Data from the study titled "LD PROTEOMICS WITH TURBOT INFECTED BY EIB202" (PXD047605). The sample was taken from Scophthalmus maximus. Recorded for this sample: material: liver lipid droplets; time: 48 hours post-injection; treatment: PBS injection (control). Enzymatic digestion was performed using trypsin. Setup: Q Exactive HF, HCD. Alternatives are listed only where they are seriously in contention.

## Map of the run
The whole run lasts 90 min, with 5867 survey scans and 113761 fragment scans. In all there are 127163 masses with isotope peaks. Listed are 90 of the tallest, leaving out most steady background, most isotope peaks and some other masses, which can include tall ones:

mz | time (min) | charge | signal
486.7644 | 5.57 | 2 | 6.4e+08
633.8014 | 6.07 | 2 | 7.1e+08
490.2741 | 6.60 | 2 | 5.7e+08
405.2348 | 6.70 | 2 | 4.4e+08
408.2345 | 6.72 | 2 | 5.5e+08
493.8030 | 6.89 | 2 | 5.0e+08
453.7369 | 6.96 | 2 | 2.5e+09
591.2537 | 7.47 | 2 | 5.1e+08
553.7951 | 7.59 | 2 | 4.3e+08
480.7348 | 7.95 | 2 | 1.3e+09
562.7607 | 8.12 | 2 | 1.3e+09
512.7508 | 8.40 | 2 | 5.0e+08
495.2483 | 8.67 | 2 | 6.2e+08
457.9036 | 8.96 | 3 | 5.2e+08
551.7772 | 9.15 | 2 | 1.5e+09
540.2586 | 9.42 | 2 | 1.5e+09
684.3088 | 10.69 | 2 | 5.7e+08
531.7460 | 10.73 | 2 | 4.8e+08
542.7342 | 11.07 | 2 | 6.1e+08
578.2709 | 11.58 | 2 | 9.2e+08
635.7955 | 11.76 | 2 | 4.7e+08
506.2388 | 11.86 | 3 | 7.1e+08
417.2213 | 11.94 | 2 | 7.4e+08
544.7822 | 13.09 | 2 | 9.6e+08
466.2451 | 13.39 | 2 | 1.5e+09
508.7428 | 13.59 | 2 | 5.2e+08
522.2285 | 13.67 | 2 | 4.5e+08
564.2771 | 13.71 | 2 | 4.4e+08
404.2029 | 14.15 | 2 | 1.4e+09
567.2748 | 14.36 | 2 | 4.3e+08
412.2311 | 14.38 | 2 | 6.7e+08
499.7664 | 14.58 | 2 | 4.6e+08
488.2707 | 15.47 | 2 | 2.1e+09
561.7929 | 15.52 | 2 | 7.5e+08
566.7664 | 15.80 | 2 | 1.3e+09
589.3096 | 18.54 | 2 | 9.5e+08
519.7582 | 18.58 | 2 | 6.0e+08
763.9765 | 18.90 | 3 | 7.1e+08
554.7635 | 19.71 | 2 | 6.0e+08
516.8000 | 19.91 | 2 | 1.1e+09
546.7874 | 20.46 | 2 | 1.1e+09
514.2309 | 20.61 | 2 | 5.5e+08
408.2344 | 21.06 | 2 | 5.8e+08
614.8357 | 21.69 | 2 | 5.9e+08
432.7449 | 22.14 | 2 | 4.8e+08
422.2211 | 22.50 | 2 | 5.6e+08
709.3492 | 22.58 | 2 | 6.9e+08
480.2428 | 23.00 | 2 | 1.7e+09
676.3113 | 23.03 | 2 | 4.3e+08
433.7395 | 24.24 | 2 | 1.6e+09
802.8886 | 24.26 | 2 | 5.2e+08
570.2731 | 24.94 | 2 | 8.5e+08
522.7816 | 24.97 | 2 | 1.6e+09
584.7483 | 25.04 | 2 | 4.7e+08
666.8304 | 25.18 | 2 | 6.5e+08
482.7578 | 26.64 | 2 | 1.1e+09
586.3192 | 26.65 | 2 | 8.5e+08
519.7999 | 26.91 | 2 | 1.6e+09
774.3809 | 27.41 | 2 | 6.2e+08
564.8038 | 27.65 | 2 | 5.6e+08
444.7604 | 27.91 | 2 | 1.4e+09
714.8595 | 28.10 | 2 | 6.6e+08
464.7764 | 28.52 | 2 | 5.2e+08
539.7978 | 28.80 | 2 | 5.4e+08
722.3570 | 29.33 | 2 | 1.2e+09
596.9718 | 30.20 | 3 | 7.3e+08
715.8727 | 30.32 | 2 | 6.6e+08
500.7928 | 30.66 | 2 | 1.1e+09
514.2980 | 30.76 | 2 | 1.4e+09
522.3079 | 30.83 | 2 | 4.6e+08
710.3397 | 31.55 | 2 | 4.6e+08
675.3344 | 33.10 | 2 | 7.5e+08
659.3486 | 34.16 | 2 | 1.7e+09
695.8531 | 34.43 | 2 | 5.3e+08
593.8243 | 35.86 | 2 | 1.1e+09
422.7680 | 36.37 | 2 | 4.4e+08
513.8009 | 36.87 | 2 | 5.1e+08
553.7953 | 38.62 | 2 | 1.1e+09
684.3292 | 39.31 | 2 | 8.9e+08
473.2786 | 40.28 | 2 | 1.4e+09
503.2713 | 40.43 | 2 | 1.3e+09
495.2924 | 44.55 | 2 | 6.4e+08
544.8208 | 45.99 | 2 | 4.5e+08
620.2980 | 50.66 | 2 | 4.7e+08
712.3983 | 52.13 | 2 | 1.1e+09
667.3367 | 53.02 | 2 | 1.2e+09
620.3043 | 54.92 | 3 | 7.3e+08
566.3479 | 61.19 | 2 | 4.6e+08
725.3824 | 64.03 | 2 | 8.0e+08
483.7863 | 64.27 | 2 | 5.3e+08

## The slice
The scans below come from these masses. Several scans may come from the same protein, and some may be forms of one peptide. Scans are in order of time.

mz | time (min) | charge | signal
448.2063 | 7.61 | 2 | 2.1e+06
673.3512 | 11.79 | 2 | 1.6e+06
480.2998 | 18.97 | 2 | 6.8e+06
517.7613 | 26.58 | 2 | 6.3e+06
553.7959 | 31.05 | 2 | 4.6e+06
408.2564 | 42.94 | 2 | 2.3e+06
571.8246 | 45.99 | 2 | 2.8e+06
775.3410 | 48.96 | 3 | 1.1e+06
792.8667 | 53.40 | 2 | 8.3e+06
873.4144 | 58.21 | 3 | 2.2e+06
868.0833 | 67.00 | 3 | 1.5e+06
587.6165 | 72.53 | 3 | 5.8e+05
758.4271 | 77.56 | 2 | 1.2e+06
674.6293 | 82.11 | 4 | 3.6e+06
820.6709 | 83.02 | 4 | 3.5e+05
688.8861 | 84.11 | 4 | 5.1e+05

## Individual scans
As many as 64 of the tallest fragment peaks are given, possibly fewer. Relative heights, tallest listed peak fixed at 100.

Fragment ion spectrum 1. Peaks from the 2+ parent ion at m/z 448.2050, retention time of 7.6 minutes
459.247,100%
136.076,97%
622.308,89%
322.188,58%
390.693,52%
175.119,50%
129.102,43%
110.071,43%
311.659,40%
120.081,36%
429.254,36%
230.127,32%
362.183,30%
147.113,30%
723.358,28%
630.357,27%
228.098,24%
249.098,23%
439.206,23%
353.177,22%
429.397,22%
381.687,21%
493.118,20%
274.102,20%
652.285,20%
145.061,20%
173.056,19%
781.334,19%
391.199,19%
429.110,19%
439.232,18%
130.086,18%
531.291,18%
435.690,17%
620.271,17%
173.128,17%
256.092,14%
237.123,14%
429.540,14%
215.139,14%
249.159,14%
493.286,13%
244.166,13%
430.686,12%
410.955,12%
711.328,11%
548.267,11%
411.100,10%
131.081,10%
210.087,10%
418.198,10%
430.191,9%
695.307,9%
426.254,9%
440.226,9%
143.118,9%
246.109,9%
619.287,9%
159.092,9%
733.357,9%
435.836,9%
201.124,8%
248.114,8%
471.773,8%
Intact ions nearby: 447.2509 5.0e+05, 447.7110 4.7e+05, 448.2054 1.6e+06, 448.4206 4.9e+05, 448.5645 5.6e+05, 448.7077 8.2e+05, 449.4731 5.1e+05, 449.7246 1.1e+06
Fragment assignments: 459.247 [y3], 136.076 [Imm-Y], 622.308 [y4], 322.188 [y2], 390.693 [y6++], 175.119 [y1], 110.071 [Imm-H], 311.659 [y4++], 120.081 [Imm-F], 362.183 [y5++], 723.358 [y5], 353.177 [y5-H2O++], 381.687 [y6-H2O++], 274.102 [b3], 145.061 [a2], 173.056 [b2], 256.092 [b3-H2O], 246.109 [a3]
Call: DGTYHFR
Reliability: 99%
Alternatives: none in contention
Protein: alanine transaminase (SMAX5B_006414, A0A2U9BJQ0)

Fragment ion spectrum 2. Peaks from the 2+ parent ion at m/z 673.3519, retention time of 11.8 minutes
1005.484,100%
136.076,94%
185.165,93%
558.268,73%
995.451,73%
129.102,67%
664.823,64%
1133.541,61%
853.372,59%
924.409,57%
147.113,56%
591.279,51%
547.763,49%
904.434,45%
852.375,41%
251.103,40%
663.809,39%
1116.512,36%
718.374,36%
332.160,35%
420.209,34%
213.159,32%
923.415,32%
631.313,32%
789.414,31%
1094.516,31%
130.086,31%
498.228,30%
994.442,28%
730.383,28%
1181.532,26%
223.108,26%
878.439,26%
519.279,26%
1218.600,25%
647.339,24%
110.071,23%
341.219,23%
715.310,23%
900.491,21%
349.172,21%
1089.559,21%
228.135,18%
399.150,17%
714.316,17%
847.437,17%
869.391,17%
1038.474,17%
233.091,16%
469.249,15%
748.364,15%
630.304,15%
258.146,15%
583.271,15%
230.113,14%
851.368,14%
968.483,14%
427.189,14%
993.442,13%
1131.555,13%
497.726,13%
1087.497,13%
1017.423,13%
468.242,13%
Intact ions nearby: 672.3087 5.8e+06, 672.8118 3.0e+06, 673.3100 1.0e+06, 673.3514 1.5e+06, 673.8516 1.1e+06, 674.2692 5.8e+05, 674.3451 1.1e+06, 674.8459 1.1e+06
Fragment assignments: 1005.484 [y10], 185.165 [a2], 558.268 [y11-H2O++], 129.102 [y1-H2O], 1133.541 [y11], 147.113 [y1], 904.434 [y9], 1116.512 [y11-NH3], 718.374 [y7], 420.209 [y4], 213.159 [b2], 789.414 [y8], 130.086 [y1-NH3], 519.279 [y5], 647.339 [y6], 341.219 [b3], 349.172 [y3], 630.304 [y6-NH3], 258.146 [internal VAS]
Call: LVQTDAAQVASDK
Reliability: 99%
Alternatives: none in contention
Protein: Protein Hikeshi (F2P81_003392, A0A2U9CH33)
Likely also present: YSVAAHMDGTYK/2 at m/z 671.81, with 251.103 [b2], 468.242 [y4], 583.271 [y5], 714.316 [y6], 851.368 [y7], 993.442 [y9]

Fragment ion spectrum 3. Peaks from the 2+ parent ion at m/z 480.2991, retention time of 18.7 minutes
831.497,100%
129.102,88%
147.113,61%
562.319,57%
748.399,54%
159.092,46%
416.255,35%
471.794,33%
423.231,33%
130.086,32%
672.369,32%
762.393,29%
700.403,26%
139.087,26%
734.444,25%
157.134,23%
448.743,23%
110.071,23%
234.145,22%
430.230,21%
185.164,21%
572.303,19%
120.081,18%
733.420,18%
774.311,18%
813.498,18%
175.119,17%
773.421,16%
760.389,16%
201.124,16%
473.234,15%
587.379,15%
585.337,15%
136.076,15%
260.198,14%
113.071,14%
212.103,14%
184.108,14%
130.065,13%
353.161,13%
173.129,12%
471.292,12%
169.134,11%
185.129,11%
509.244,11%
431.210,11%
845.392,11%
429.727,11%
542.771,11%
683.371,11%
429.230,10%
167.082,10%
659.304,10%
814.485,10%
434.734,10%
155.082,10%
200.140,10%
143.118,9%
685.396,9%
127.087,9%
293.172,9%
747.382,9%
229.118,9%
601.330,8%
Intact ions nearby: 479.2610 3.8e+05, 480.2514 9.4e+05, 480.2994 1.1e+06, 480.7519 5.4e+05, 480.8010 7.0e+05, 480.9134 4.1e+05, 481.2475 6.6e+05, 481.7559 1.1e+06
Fragment assignments: 831.497 [y7], 129.102 [y1-H2O], 147.113 [y1], 416.255 [y7++], 471.794 [parent-NH3++], 130.086 [y1-NH3], 700.403 [b6], 734.444 [y6], 120.081 [Imm-F], 813.498 [b7], 587.379 [y5], 260.198 [y2], 471.292 [parent-H2O++], 683.371 [b6-NH3], 814.485 [y7-NH3], 685.396 [internal PFVEVI], 601.330 [b5]
Call: KPFVEVIK
Reliability: 99%
Alternatives: none in contention
Protein: alanine transaminase (SMAX5B_006414, A0A2U9BJQ0)

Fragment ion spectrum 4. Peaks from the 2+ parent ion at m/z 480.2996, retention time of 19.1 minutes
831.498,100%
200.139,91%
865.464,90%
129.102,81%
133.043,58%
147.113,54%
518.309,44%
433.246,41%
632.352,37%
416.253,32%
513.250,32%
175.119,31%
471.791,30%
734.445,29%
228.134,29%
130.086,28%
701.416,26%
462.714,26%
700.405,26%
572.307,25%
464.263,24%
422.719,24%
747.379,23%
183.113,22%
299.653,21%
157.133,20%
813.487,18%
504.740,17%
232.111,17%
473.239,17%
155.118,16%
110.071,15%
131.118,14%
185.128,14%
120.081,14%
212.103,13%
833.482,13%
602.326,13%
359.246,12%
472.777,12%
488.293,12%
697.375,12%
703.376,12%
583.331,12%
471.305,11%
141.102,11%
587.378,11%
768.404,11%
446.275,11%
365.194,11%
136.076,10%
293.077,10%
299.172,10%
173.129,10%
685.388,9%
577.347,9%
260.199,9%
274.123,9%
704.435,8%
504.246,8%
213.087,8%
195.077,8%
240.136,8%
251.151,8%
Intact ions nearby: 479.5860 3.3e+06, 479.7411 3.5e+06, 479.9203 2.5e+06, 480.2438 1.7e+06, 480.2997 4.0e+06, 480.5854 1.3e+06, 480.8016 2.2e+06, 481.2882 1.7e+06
The same precursor as scan 3 and at about the same time. The peaks in common include that scan's b6, b7, y1, y2, y5, y6, y7 and y7++.
Fragment assignments: 831.498 [y7], 129.102 [y1-H2O], 147.113 [y1], 416.253 [y7++], 471.791 [parent-NH3++], 734.445 [y6], 228.134 [b4-NH3++], 130.086 [y1-NH3], 700.405 [b6], 572.307 [internal PFVEV], 813.487 [b7], 473.239 [internal PFVE], 120.081 [Imm-F], 587.378 [y5], 685.388 [internal PFVEVI], 260.199 [y2]
Call: KPFVEVIK
Reliability: 95%
Alternatives: none in contention
Protein: alanine transaminase (SMAX5B_006414, A0A2U9BJQ0)
Likely also present: LHNVIC[+57.0215]TNELAR/3 at m/z 480.59, with 175.119 [y1], 251.151 [b2], 365.194 [b3], 464.263 [b4], 577.347 [b5], 602.326 [y5], 703.376 [y6]

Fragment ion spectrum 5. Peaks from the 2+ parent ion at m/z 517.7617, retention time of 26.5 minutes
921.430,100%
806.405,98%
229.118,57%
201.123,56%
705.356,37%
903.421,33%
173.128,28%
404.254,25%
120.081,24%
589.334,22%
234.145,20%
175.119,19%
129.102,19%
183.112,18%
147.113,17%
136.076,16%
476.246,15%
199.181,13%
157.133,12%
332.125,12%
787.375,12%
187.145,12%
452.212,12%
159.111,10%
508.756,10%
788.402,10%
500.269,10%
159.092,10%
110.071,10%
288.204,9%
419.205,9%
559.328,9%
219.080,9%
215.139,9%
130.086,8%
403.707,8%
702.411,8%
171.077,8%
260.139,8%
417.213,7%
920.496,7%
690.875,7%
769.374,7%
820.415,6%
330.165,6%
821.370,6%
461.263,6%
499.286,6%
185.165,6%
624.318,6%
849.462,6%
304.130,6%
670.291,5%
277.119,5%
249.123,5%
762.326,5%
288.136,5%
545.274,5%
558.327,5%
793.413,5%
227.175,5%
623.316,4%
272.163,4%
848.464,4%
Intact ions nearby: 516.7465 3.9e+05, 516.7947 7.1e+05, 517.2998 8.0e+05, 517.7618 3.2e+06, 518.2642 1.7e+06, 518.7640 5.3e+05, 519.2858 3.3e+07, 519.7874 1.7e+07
Fragment assignments: 921.430 [y8], 806.405 [y7], 229.118 [b2], 201.123 [a2], 705.356 [y6], 903.421 [y8-H2O], 129.102 [y1-H2O], 147.113 [y1], 452.212 [y8-H2O++], 508.756 [parent-H2O++], 788.402 [y7-H2O], 130.086 [y1-NH3], 403.707 [y7++], 330.165 [b3], 670.291 [b6-H2O], 558.327 [y5]
Call: IDTM[+15.9949]NPTVK
Reliability: 98%
Alternatives: none in contention
Protein: alanine transaminase (SMAX5B_006414, A0A2U9BJQ0)

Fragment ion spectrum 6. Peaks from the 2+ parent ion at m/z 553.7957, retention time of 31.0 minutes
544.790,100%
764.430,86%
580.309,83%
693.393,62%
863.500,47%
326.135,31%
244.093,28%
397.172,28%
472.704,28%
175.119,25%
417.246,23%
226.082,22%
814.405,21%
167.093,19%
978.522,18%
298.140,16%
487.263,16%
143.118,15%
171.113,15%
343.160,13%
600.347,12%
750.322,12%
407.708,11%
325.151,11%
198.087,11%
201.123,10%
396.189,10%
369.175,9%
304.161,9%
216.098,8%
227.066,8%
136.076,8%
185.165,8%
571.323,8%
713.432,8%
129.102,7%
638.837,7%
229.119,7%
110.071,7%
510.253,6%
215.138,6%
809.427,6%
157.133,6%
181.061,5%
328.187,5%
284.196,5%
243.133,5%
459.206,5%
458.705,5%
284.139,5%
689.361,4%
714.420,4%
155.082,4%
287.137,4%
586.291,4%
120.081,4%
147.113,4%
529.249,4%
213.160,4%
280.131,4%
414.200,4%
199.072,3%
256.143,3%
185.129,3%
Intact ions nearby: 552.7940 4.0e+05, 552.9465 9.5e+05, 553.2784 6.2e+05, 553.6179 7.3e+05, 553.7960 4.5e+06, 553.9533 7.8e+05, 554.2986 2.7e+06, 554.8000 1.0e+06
Fragment assignments: 544.790 [parent-H2O++], 764.430 [y6], 580.309 [y4], 693.393 [y5], 863.500 [y7], 326.135 [b3-NH3], 244.093 [b2], 397.172 [b4-NH3], 175.119 [y1], 417.246 [y3], 226.082 [b2-H2O], 978.522 [y8], 143.118 [internal VA-CO], 171.113 [internal VA], 343.160 [b3], 325.151 [b3-H2O], 396.189 [b4-H2O], 304.161 [y2], 216.098 [a2], 227.066 [b2-NH3], 136.076 [Imm-Y], 510.253 [b5-NH3], 215.138 [internal IE-CO], 157.133 [internal AL-CO], 284.196 [internal VAL], 243.133 [internal IE], 287.137 [y2-NH3], 414.200 [b4], 185.129 [internal AL]
Call: QDVALYIER
Reliability: 99%
Alternatives: none in contention
Protein: alanine transaminase (SMAX5B_006414, A0A2U9BJQ0)

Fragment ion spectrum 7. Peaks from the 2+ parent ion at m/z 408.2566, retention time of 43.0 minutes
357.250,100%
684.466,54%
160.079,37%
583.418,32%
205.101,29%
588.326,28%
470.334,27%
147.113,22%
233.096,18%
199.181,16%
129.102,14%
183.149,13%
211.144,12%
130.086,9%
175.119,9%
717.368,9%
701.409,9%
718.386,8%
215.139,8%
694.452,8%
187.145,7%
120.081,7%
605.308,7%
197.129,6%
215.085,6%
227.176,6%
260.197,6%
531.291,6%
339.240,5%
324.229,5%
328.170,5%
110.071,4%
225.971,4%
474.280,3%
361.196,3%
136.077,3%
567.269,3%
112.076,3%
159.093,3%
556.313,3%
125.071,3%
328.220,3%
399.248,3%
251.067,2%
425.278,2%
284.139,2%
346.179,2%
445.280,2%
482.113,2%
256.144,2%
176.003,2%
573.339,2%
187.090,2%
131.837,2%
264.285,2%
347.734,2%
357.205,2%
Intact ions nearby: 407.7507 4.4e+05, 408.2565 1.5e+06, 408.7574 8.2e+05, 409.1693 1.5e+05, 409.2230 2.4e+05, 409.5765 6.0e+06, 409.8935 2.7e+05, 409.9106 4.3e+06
Fragment assignments: 357.250 [y3], 684.466 [y6], 583.418 [y5], 205.101 [a2], 470.334 [y4], 147.113 [y1], 233.096 [b2], 199.181 [internal IL-CO], 129.102 [y1-H2O], 183.149 [internal LP-CO], 211.144 [internal LP], 130.086 [y1-NH3], 215.139 [internal TI], 187.145 [internal TI-CO], 197.129 [internal TI-H2O], 215.085 [b2-H2O], 227.176 [internal IL], 260.197 [y2], 339.240 [y3-H2O], 324.229 [internal ILP], 328.170 [b3-H2O], 556.313 [b5], 399.248 [parent-H2O++], 425.278 [internal TILP], 346.179 [b3]
Call: MTILPLK
Reliability: 95%
Alternatives: none in contention
Protein: alanine transaminase (SMAX5B_006414, A0A2U9BJQ0)

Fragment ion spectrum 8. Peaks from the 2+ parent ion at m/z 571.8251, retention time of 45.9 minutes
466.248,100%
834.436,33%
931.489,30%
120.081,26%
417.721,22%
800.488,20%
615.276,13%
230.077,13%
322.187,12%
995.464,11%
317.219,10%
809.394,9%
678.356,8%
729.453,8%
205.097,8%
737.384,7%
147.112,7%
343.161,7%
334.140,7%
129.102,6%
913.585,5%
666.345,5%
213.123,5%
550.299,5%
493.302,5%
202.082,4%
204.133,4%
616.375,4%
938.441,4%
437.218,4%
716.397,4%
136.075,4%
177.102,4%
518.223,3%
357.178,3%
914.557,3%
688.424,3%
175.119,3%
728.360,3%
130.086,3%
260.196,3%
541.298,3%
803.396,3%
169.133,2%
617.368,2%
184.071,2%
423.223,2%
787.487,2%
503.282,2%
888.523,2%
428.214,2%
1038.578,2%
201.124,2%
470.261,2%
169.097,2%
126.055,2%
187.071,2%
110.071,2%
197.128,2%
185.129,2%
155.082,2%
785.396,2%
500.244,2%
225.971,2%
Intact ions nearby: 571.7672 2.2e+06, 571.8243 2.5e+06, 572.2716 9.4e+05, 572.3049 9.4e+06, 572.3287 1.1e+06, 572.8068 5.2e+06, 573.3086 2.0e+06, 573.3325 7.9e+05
Fragment assignments: 800.488 [y7], 230.077 [b2], 729.453 [y6], 147.112 [y1], 343.161 [b3], 129.102 [y1-H2O], 913.585 [y8], 202.082 [a2], 616.375 [y5], 130.086 [y1-NH3], 260.196 [y2]
Call: NDIAINELIK
Reliability: 99%
Alternatives: none in contention
Protein: 26S proteasome non-ATPase regulatory subunit 7 (SMAX5B_009735, A0A2U9BYT9)
Likely also present: FGEMQLDFR/2 at m/z 571.77, with 175.119 [y1], 205.097 [b2], 322.187 [y2], 334.140 [b3], 437.218 [y3], 550.299 [y4], 678.356 [y5], 809.394 [y6], 938.441 [y7], 995.464 [y8]

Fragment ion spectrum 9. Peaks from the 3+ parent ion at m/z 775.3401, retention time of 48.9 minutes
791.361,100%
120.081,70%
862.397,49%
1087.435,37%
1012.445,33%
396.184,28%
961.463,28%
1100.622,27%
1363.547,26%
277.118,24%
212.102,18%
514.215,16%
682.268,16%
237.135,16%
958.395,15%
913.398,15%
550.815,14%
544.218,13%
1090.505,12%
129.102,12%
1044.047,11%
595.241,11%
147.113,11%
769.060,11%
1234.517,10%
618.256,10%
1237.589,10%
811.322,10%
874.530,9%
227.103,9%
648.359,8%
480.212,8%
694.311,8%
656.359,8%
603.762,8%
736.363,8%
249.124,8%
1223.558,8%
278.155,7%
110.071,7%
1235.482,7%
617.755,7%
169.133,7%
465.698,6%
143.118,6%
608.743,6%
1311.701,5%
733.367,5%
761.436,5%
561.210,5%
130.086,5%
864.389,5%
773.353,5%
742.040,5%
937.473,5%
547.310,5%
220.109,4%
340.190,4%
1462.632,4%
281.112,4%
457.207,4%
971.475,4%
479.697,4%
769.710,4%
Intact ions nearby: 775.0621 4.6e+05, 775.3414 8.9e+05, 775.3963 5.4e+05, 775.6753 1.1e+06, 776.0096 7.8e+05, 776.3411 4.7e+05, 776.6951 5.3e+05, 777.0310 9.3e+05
Fragment assignments: 791.361 [b7], 120.081 [Imm-F], 862.397 [b15++], 396.184 [b7++], 961.463 [b9], 1363.547 [y10], 682.268 [y10++], 129.102 [y1-H2O], 147.113 [y1], 618.256 [y9++], 278.155 [y2], 1235.482 [y9], 130.086 [y1-NH3], 773.353 [b7-H2O]
Call: AIKEAM[+31.9898]DLGQQPDM[+15.9949]FYC[+57.0215]MK
Reliability: 35%
Alternatives: something unlisted [65%]
Protein: alanine transaminase (SMAX5B_006414, A0A2U9BJQ0), if the peptide is right

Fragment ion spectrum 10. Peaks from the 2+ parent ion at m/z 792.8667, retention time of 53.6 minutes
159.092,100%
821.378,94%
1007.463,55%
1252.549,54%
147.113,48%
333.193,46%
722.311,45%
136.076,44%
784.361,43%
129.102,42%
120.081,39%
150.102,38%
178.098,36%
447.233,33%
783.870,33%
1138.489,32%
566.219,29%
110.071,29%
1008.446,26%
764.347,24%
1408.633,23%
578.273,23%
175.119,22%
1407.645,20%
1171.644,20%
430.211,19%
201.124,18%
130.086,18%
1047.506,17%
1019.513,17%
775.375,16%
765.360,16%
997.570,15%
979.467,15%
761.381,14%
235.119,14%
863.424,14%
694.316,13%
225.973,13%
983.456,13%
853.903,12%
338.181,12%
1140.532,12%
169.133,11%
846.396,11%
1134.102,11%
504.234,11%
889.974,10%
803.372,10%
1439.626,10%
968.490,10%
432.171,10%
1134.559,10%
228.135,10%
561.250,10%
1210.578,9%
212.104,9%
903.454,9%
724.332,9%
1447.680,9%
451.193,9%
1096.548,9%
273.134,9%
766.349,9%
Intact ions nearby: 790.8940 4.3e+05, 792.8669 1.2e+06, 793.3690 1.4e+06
Fragment assignments: 821.378 [b10], 147.113 [y1], 784.361 [parent-NH3++], 129.102 [y1-H2O], 120.081 [Imm-F], 783.870 [parent-H2O++], 764.347 [b9], 130.086 [y1-NH3], 803.372 [b10-H2O], 561.250 [y13-H2O++]
Call: VATSSFGGGGGGAMAETK
Reliability: 40%
Alternatives: something unlisted [60%]
Protein: Dishevelled segment polarity protein 2 (dvl2, A0A8D3CUB9), if the peptide is right

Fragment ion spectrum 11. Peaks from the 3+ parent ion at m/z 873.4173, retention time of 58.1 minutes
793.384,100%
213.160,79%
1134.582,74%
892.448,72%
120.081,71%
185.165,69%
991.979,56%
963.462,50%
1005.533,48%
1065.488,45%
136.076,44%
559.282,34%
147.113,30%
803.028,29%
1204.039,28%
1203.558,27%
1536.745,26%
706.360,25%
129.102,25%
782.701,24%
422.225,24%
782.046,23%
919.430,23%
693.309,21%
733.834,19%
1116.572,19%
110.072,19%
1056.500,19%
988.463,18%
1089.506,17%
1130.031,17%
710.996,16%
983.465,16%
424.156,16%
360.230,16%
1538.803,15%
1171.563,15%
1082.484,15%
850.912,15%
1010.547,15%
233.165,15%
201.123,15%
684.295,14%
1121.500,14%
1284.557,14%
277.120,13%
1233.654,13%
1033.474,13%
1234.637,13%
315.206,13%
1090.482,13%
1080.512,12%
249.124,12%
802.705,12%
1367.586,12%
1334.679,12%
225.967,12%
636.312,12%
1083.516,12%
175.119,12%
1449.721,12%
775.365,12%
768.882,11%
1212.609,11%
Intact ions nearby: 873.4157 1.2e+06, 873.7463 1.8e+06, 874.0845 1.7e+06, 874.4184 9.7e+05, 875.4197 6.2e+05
Fragment assignments: 793.384 [y7], 213.160 [b2], 1134.582 [y10], 892.448 [y8], 120.081 [Imm-F], 185.165 [a2], 991.979 [y18++], 963.462 [y17++], 1005.533 [y9], 1065.488 [y19++], 136.076 [Imm-Y], 559.282 [y5], 147.113 [y1], 1203.558 [y21++], 1536.745 [y14], 706.360 [y6], 129.102 [y1-H2O], 422.225 [y4], 919.430 [b8], 1116.572 [y10-H2O], 110.072 [Imm-H], 1056.500 [y19-H2O++], 1130.031 [y20++], 983.465 [y18-NH3++], 424.156 [internal FEM[+15.9949]], 360.230 [b3], 1082.484 [b9], 201.123 [internal TV], 1121.500 [y20-NH3++], 1284.557 [b11], 277.120 [internal FE], 1233.654 [y11], 249.124 [internal FE-CO], 802.705 [y21+++], 1367.586 [b12-H2O], 1334.679 [y12], 636.312 [b5], 1449.721 [y13], 775.365 [y7-H2O], 768.882 [y14++]
Call: VLFEM[+15.9949]GPEYSDTVELVSFHSTSK
Reliability: 99%
Alternatives: none in contention
Protein: alanine transaminase (SMAX5B_006414, A0A2U9BJQ0)

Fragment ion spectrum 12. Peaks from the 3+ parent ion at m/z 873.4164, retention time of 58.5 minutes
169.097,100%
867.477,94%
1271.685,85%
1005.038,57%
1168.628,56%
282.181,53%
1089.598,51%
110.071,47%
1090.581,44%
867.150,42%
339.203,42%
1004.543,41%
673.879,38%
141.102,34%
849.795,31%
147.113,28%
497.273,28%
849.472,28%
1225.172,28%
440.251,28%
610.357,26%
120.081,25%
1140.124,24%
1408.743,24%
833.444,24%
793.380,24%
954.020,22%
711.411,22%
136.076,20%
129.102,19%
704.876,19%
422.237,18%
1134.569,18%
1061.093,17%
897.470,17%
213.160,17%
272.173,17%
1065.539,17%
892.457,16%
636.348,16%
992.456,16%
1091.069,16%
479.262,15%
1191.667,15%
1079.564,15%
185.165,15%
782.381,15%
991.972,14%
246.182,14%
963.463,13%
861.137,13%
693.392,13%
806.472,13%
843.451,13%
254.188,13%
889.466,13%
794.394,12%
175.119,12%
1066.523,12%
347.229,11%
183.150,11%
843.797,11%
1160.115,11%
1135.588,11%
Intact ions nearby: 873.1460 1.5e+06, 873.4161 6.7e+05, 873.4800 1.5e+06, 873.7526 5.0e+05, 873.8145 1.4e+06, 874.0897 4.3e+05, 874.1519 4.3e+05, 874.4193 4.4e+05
The same precursor as scan 11 and at about the same time. Shared peaks include that scan's b2, y1, y7, y8, y10, y17++ and y18++.
Fragment assignments: 110.071 [Imm-H], 147.113 [y1], 120.081 [Imm-F], 793.380 [y7], 136.076 [Imm-Y], 129.102 [y1-H2O], 1134.569 [y10], 213.160 [b2], 892.457 [y8], 185.165 [a2], 991.972 [y18++], 963.463 [y17++]
Call: VLFEM[+15.9949]GPEYSDTVELVSFHSTSK
Reliability: 90%
Alternatives: none in contention
Protein: alanine transaminase (SMAX5B_006414, A0A2U9BJQ0)

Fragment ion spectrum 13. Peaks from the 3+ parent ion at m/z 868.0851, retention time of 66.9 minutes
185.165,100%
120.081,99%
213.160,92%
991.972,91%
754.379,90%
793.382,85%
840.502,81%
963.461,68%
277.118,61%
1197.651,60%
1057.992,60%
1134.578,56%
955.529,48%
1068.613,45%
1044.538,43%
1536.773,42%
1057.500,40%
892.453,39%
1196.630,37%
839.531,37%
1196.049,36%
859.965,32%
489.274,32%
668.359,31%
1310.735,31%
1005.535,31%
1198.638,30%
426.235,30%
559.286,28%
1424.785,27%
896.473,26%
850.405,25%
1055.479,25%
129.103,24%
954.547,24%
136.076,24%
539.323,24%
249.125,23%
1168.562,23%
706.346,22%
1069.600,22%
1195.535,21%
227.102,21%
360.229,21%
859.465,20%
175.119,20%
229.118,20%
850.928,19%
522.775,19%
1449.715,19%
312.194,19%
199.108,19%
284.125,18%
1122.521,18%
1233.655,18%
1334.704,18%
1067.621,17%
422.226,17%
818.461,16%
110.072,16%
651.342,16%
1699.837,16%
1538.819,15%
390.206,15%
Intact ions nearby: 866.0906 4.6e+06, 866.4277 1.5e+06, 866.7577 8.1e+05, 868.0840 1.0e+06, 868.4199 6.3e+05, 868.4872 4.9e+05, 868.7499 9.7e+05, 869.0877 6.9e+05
Compared with scan 12, this peptide measures about 15.99 Da lighter. Recurring here: that scan's b2, y7, y8, y10, y17++ and y18++.
Fragment assignments: 185.165 [a2], 120.081 [Imm-F], 213.160 [b2], 991.972 [y18++], 793.382 [y7], 963.461 [y17++], 277.118 [internal FE], 1057.992 [y19++ iso1], 1134.578 [y10], 1536.773 [y14], 1057.500 [y19++], 892.453 [y8], 489.274 [b4], 1005.535 [y9], 559.286 [y5], 850.405 [y15++], 129.103 [y1-H2O], 136.076 [Imm-Y], 249.125 [internal FE-CO], 706.346 [y6], 1195.535 [y21++], 227.102 [internal PE], 360.229 [b3], 229.118 [internal VE], 1449.715 [y13], 199.108 [internal PE-CO], 284.125 [internal GPE], 1233.655 [y11], 1334.704 [y12], 422.226 [y4], 110.072 [Imm-H], 1699.837 [y15]
Call: VLFEMGPEYSDTVELVSFHSTSK
Reliability: 99%
Alternatives: none in contention
Protein: alanine transaminase (SMAX5B_006414, A0A2U9BJQ0)

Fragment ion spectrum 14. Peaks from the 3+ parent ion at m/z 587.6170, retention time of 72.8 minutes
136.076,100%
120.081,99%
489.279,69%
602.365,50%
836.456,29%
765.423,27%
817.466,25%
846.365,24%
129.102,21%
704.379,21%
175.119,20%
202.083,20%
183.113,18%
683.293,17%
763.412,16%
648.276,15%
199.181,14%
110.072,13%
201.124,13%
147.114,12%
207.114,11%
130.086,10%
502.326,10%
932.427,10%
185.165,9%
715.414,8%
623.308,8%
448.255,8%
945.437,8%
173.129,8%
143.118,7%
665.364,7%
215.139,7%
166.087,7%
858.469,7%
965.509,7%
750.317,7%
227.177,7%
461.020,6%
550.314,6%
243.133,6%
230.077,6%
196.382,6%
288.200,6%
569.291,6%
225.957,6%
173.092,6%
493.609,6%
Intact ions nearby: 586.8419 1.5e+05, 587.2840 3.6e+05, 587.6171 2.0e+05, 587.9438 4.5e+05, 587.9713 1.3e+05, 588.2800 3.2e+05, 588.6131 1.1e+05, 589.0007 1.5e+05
Fragment assignments: no ion series assigned
Call: none found
Some peaks fit a peptide that may have been co-isolated: LHMWDYVLSDIEIK/3 at m/z 587.97, with 147.114 [y1], 502.326 [y4], 683.293 [b5], 704.379 [y6], 817.466 [y7], 846.365 [b6]

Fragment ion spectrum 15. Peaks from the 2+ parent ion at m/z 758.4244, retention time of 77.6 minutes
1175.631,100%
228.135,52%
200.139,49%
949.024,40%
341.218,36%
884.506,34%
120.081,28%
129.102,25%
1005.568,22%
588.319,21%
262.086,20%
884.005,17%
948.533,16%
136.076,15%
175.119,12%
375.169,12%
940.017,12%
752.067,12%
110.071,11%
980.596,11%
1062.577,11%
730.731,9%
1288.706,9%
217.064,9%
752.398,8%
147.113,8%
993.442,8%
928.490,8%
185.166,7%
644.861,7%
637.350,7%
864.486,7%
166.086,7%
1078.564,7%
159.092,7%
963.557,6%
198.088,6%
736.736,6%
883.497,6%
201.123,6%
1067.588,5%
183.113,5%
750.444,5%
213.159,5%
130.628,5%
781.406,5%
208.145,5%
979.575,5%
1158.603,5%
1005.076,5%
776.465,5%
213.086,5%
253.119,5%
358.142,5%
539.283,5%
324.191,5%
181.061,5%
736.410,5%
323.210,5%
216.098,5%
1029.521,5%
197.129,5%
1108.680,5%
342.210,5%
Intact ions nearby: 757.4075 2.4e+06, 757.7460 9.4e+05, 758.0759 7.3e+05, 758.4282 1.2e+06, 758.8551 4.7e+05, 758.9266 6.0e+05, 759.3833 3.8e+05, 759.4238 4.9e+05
Fragment assignments: 1175.631 [y10], 228.135 [b2], 200.139 [a2], 341.218 [b3], 120.081 [Imm-F], 129.102 [y1-H2O], 588.319 [y10++], 1288.706 [y11], 147.113 [y1], 644.861 [y11++], 637.350 [y5], 864.486 [y7], 1078.564 [y9], 963.557 [y8], 750.444 [y6], 1158.603 [y10-NH3], 213.086 [internal PD], 539.283 [internal PDVNL], 324.191 [b3-NH3], 323.210 [b3-H2O]
Call: NLLPDVNLLEFTK
Reliability: 99%
Alternatives: none in contention
Protein: 26S proteasome non-ATPase regulatory subunit 7 (SMAX5B_009735, A0A2U9BYT9)

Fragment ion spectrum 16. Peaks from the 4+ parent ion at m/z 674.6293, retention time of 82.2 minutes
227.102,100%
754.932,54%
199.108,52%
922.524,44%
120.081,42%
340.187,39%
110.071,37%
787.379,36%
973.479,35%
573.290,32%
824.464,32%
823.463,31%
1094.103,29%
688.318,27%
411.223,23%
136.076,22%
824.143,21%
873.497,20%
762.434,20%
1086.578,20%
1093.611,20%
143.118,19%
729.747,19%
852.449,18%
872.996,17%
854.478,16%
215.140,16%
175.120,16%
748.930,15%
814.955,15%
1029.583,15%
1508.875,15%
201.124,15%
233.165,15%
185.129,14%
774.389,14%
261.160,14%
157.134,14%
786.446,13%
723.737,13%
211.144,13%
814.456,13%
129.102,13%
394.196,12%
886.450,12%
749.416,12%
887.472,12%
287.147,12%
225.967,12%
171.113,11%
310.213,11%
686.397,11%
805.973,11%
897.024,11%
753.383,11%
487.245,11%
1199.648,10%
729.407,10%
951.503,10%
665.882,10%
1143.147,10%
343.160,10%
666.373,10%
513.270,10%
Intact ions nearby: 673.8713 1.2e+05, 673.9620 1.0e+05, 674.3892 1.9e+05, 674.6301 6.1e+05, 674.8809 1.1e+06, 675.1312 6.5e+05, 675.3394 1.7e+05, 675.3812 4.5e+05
Fragment assignments: 227.102 [b2], 754.932 [y13++], 199.108 [a2], 922.524 [y16++], 120.081 [Imm-F], 340.187 [b3], 110.071 [Imm-H], 787.379 [y6], 973.479 [y8], 573.290 [y4], 823.463 [y14++], 1094.103 [y19++ iso1], 688.318 [y5], 411.223 [b4], 873.497 [y15++ iso1], 762.434 [y20+++], 1086.578 [y9], 1093.611 [y19++], 143.118 [internal AV-CO], 729.747 [y19+++ iso1], 852.449 [b8], 872.996 [y15++], 175.120 [y1], 748.930 [b14++], 814.955 [y14-NH3++], 1508.875 [y13], 201.124 [internal LS], 185.129 [internal LA], 157.134 [internal LA-CO], 211.144 [internal PL], 814.456 [y14-H2O++], 394.196 [y6++], 886.450 [y7], 287.147 [y4++], 171.113 [internal AV], 310.213 [internal PLV], 686.397 [y18+++], 897.024 [b17-NH3++], 753.383 [b7], 487.245 [y8++], 1199.648 [y10], 729.407 [y19+++], 951.503 [b9], 1143.147 [y20++], 343.160 [internal VEN]
Call: PELAVENVVVHPLVLLSVVDHFNR
Reliability: 99%
Alternatives: none in contention
Protein: 26S proteasome non-ATPase regulatory subunit 7 (SMAX5B_009735, A0A2U9BYT9)

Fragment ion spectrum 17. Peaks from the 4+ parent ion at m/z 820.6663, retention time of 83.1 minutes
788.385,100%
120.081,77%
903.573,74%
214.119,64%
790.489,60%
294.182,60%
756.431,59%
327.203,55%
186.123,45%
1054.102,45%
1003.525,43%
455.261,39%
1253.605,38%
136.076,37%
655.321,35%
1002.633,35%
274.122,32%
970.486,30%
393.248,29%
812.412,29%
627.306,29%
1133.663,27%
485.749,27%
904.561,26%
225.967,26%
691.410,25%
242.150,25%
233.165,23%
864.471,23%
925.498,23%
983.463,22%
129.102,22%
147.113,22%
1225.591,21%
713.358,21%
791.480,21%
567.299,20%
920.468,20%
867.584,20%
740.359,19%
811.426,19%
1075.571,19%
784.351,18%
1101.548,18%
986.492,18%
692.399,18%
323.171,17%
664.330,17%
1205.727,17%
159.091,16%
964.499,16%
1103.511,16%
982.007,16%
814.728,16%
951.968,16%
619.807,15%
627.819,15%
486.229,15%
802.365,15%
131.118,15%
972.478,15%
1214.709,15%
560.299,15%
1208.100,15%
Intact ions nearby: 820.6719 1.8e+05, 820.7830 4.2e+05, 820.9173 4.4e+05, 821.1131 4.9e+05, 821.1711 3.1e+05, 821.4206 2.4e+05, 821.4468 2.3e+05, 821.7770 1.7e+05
Fragment assignments: 788.385 [y14++], 120.081 [Imm-F], 1253.605 [y11], 136.076 [Imm-Y], 274.122 [b2], 970.486 [y8], 627.306 [y11++], 485.749 [y8++], 129.102 [y1-H2O], 147.113 [y1], 567.299 [b5], 920.468 [b9], 323.171 [internal PPQ]
Call: LC[+57.0215]PPVPGQALMDLVVNPPQPGEPSYESFIK
Reliability: 60%
Alternatives: something unlisted [40%]
Protein: alanine transaminase (SMAX5B_006414, A0A2U9BJQ0), if the peptide is right
Likely also present: NVLQPSSVDSQTAMVLVNAIVFK/3 at m/z 820.78, with 214.119 [b2], 294.182 [y2], 327.203 [b3], 393.248 [y3], 455.261 [b4], 691.410 [y6], 1002.633 [y9]

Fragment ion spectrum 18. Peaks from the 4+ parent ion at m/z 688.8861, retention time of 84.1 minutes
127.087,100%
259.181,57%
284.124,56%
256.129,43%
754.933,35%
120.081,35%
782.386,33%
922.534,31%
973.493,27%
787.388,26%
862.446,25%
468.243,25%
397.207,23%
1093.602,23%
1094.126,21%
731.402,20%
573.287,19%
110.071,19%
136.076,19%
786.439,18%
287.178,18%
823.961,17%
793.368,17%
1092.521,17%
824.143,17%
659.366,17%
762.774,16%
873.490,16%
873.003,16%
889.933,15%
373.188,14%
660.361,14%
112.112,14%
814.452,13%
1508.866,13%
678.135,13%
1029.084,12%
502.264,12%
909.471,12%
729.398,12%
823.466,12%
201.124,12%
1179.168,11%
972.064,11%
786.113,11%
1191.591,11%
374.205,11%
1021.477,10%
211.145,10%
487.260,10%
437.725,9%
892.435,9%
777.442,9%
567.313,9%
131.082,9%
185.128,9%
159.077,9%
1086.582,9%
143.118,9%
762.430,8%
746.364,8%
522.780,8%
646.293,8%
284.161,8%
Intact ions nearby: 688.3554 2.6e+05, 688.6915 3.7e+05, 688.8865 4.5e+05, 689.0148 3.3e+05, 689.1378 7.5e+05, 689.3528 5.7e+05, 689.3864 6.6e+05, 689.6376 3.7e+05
Fragment assignments: 284.124 [b2], 256.129 [a2], 754.933 [y13++], 120.081 [Imm-F], 922.534 [y16++], 973.493 [y8], 787.388 [y6], 468.243 [b4], 397.207 [b3], 1093.602 [y19++], 573.287 [y4], 110.071 [Imm-H], 823.961 [y14++ iso1], 793.368 [b7-NH3], 873.003 [y15++], 814.452 [y14-H2O++], 1508.866 [y13], 1029.084 [y18++], 909.471 [b8], 729.398 [y19+++], 823.466 [y14++], 201.124 [internal LS], 972.064 [y17++], 786.113 [y21+++], 211.145 [internal PL], 892.435 [b8-NH3], 777.442 [b14++], 567.313 [b5], 185.128 [internal LA], 1086.582 [y9], 762.430 [y20+++]
Call: PE[+57.0215]LAVENVVVHPLVLLSVVDHFNR
Reliability: 35%
Alternatives: [+57.0215]-PELAVENVVVHPLVLLSVVDHFNR [25%]; something unlisted [40%]
The peaks do not settle the modification site.
Protein: 26S proteasome non-ATPase regulatory subunit 7 (SMAX5B_009735, A0A2U9BYT9), if the peptide is right

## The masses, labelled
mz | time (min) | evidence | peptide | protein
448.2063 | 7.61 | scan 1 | DGTYHFR | alanine transaminase (A0A2U9BJQ0)
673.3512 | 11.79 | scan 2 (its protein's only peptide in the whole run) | LVQTDAAQVASDK | Protein Hikeshi (A0A2U9CH33) (rests on one peptide)
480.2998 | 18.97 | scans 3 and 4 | KPFVEVIK | alanine transaminase (A0A2U9BJQ0)
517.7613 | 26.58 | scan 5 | IDTM[+15.9949]NPTVK | alanine transaminase (A0A2U9BJQ0)
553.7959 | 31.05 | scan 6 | QDVALYIER | alanine transaminase (A0A2U9BJQ0)
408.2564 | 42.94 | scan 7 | MTILPLK | alanine transaminase (A0A2U9BJQ0)
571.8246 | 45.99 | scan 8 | NDIAINELIK | 26S proteasome non-ATPase regulatory subunit 7 (A0A2U9BYT9)
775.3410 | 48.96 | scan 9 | AIKEAM[+31.9898]DLGQQPDM[+15.9949]FYC[+57.0215]MK (only a guess) | alanine transaminase (A0A2U9BJQ0), if the peptide is right
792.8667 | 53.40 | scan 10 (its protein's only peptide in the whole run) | VATSSFGGGGGGAMAETK (only a guess) | dvl2, if the peptide is right (rests on one peptide)
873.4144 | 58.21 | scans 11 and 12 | VLFEM[+15.9949]GPEYSDTVELVSFHSTSK | alanine transaminase (A0A2U9BJQ0)
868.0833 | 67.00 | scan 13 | VLFEMGPEYSDTVELVSFHSTSK | alanine transaminase (A0A2U9BJQ0)
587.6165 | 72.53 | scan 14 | unknown | -
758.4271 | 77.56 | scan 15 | NLLPDVNLLEFTK | 26S proteasome non-ATPase regulatory subunit 7 (A0A2U9BYT9)
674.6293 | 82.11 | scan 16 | PELAVENVVVHPLVLLSVVDHFNR | 26S proteasome non-ATPase regulatory subunit 7 (A0A2U9BYT9)
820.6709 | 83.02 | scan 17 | LC[+57.0215]PPVPGQALMDLVVNPPQPGEPSYESFIK (uncertain) | alanine transaminase (A0A2U9BJQ0), if the peptide is right
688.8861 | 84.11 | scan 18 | PE[+57.0215]LAVENVVVHPLVLLSVVDHFNR (only a guess) | 26S proteasome non-ATPase regulatory subunit 7 (A0A2U9BYT9), if the peptide is right

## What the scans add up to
- Scans 1, 3, 4, 5, 6, 7, 11, 12 and 13: 6 peptides of alanine transaminase (SMAX5B_006414, A0A2U9BJQ0). These scans cover residues 144-152, 161-168, 237-245, 395-417 and 564-577 of its 599 residues. Scans 9 and 17 may belong here too.
- Scans 8, 15 and 16: 3 peptides of 26S proteasome non-ATPase regulatory subunit 7 (SMAX5B_009735, A0A2U9BYT9). These scans cover residues 1160-1183, 1262-1271 and 1393-1405 of its 1620 residues. Scan 18 may belong here too.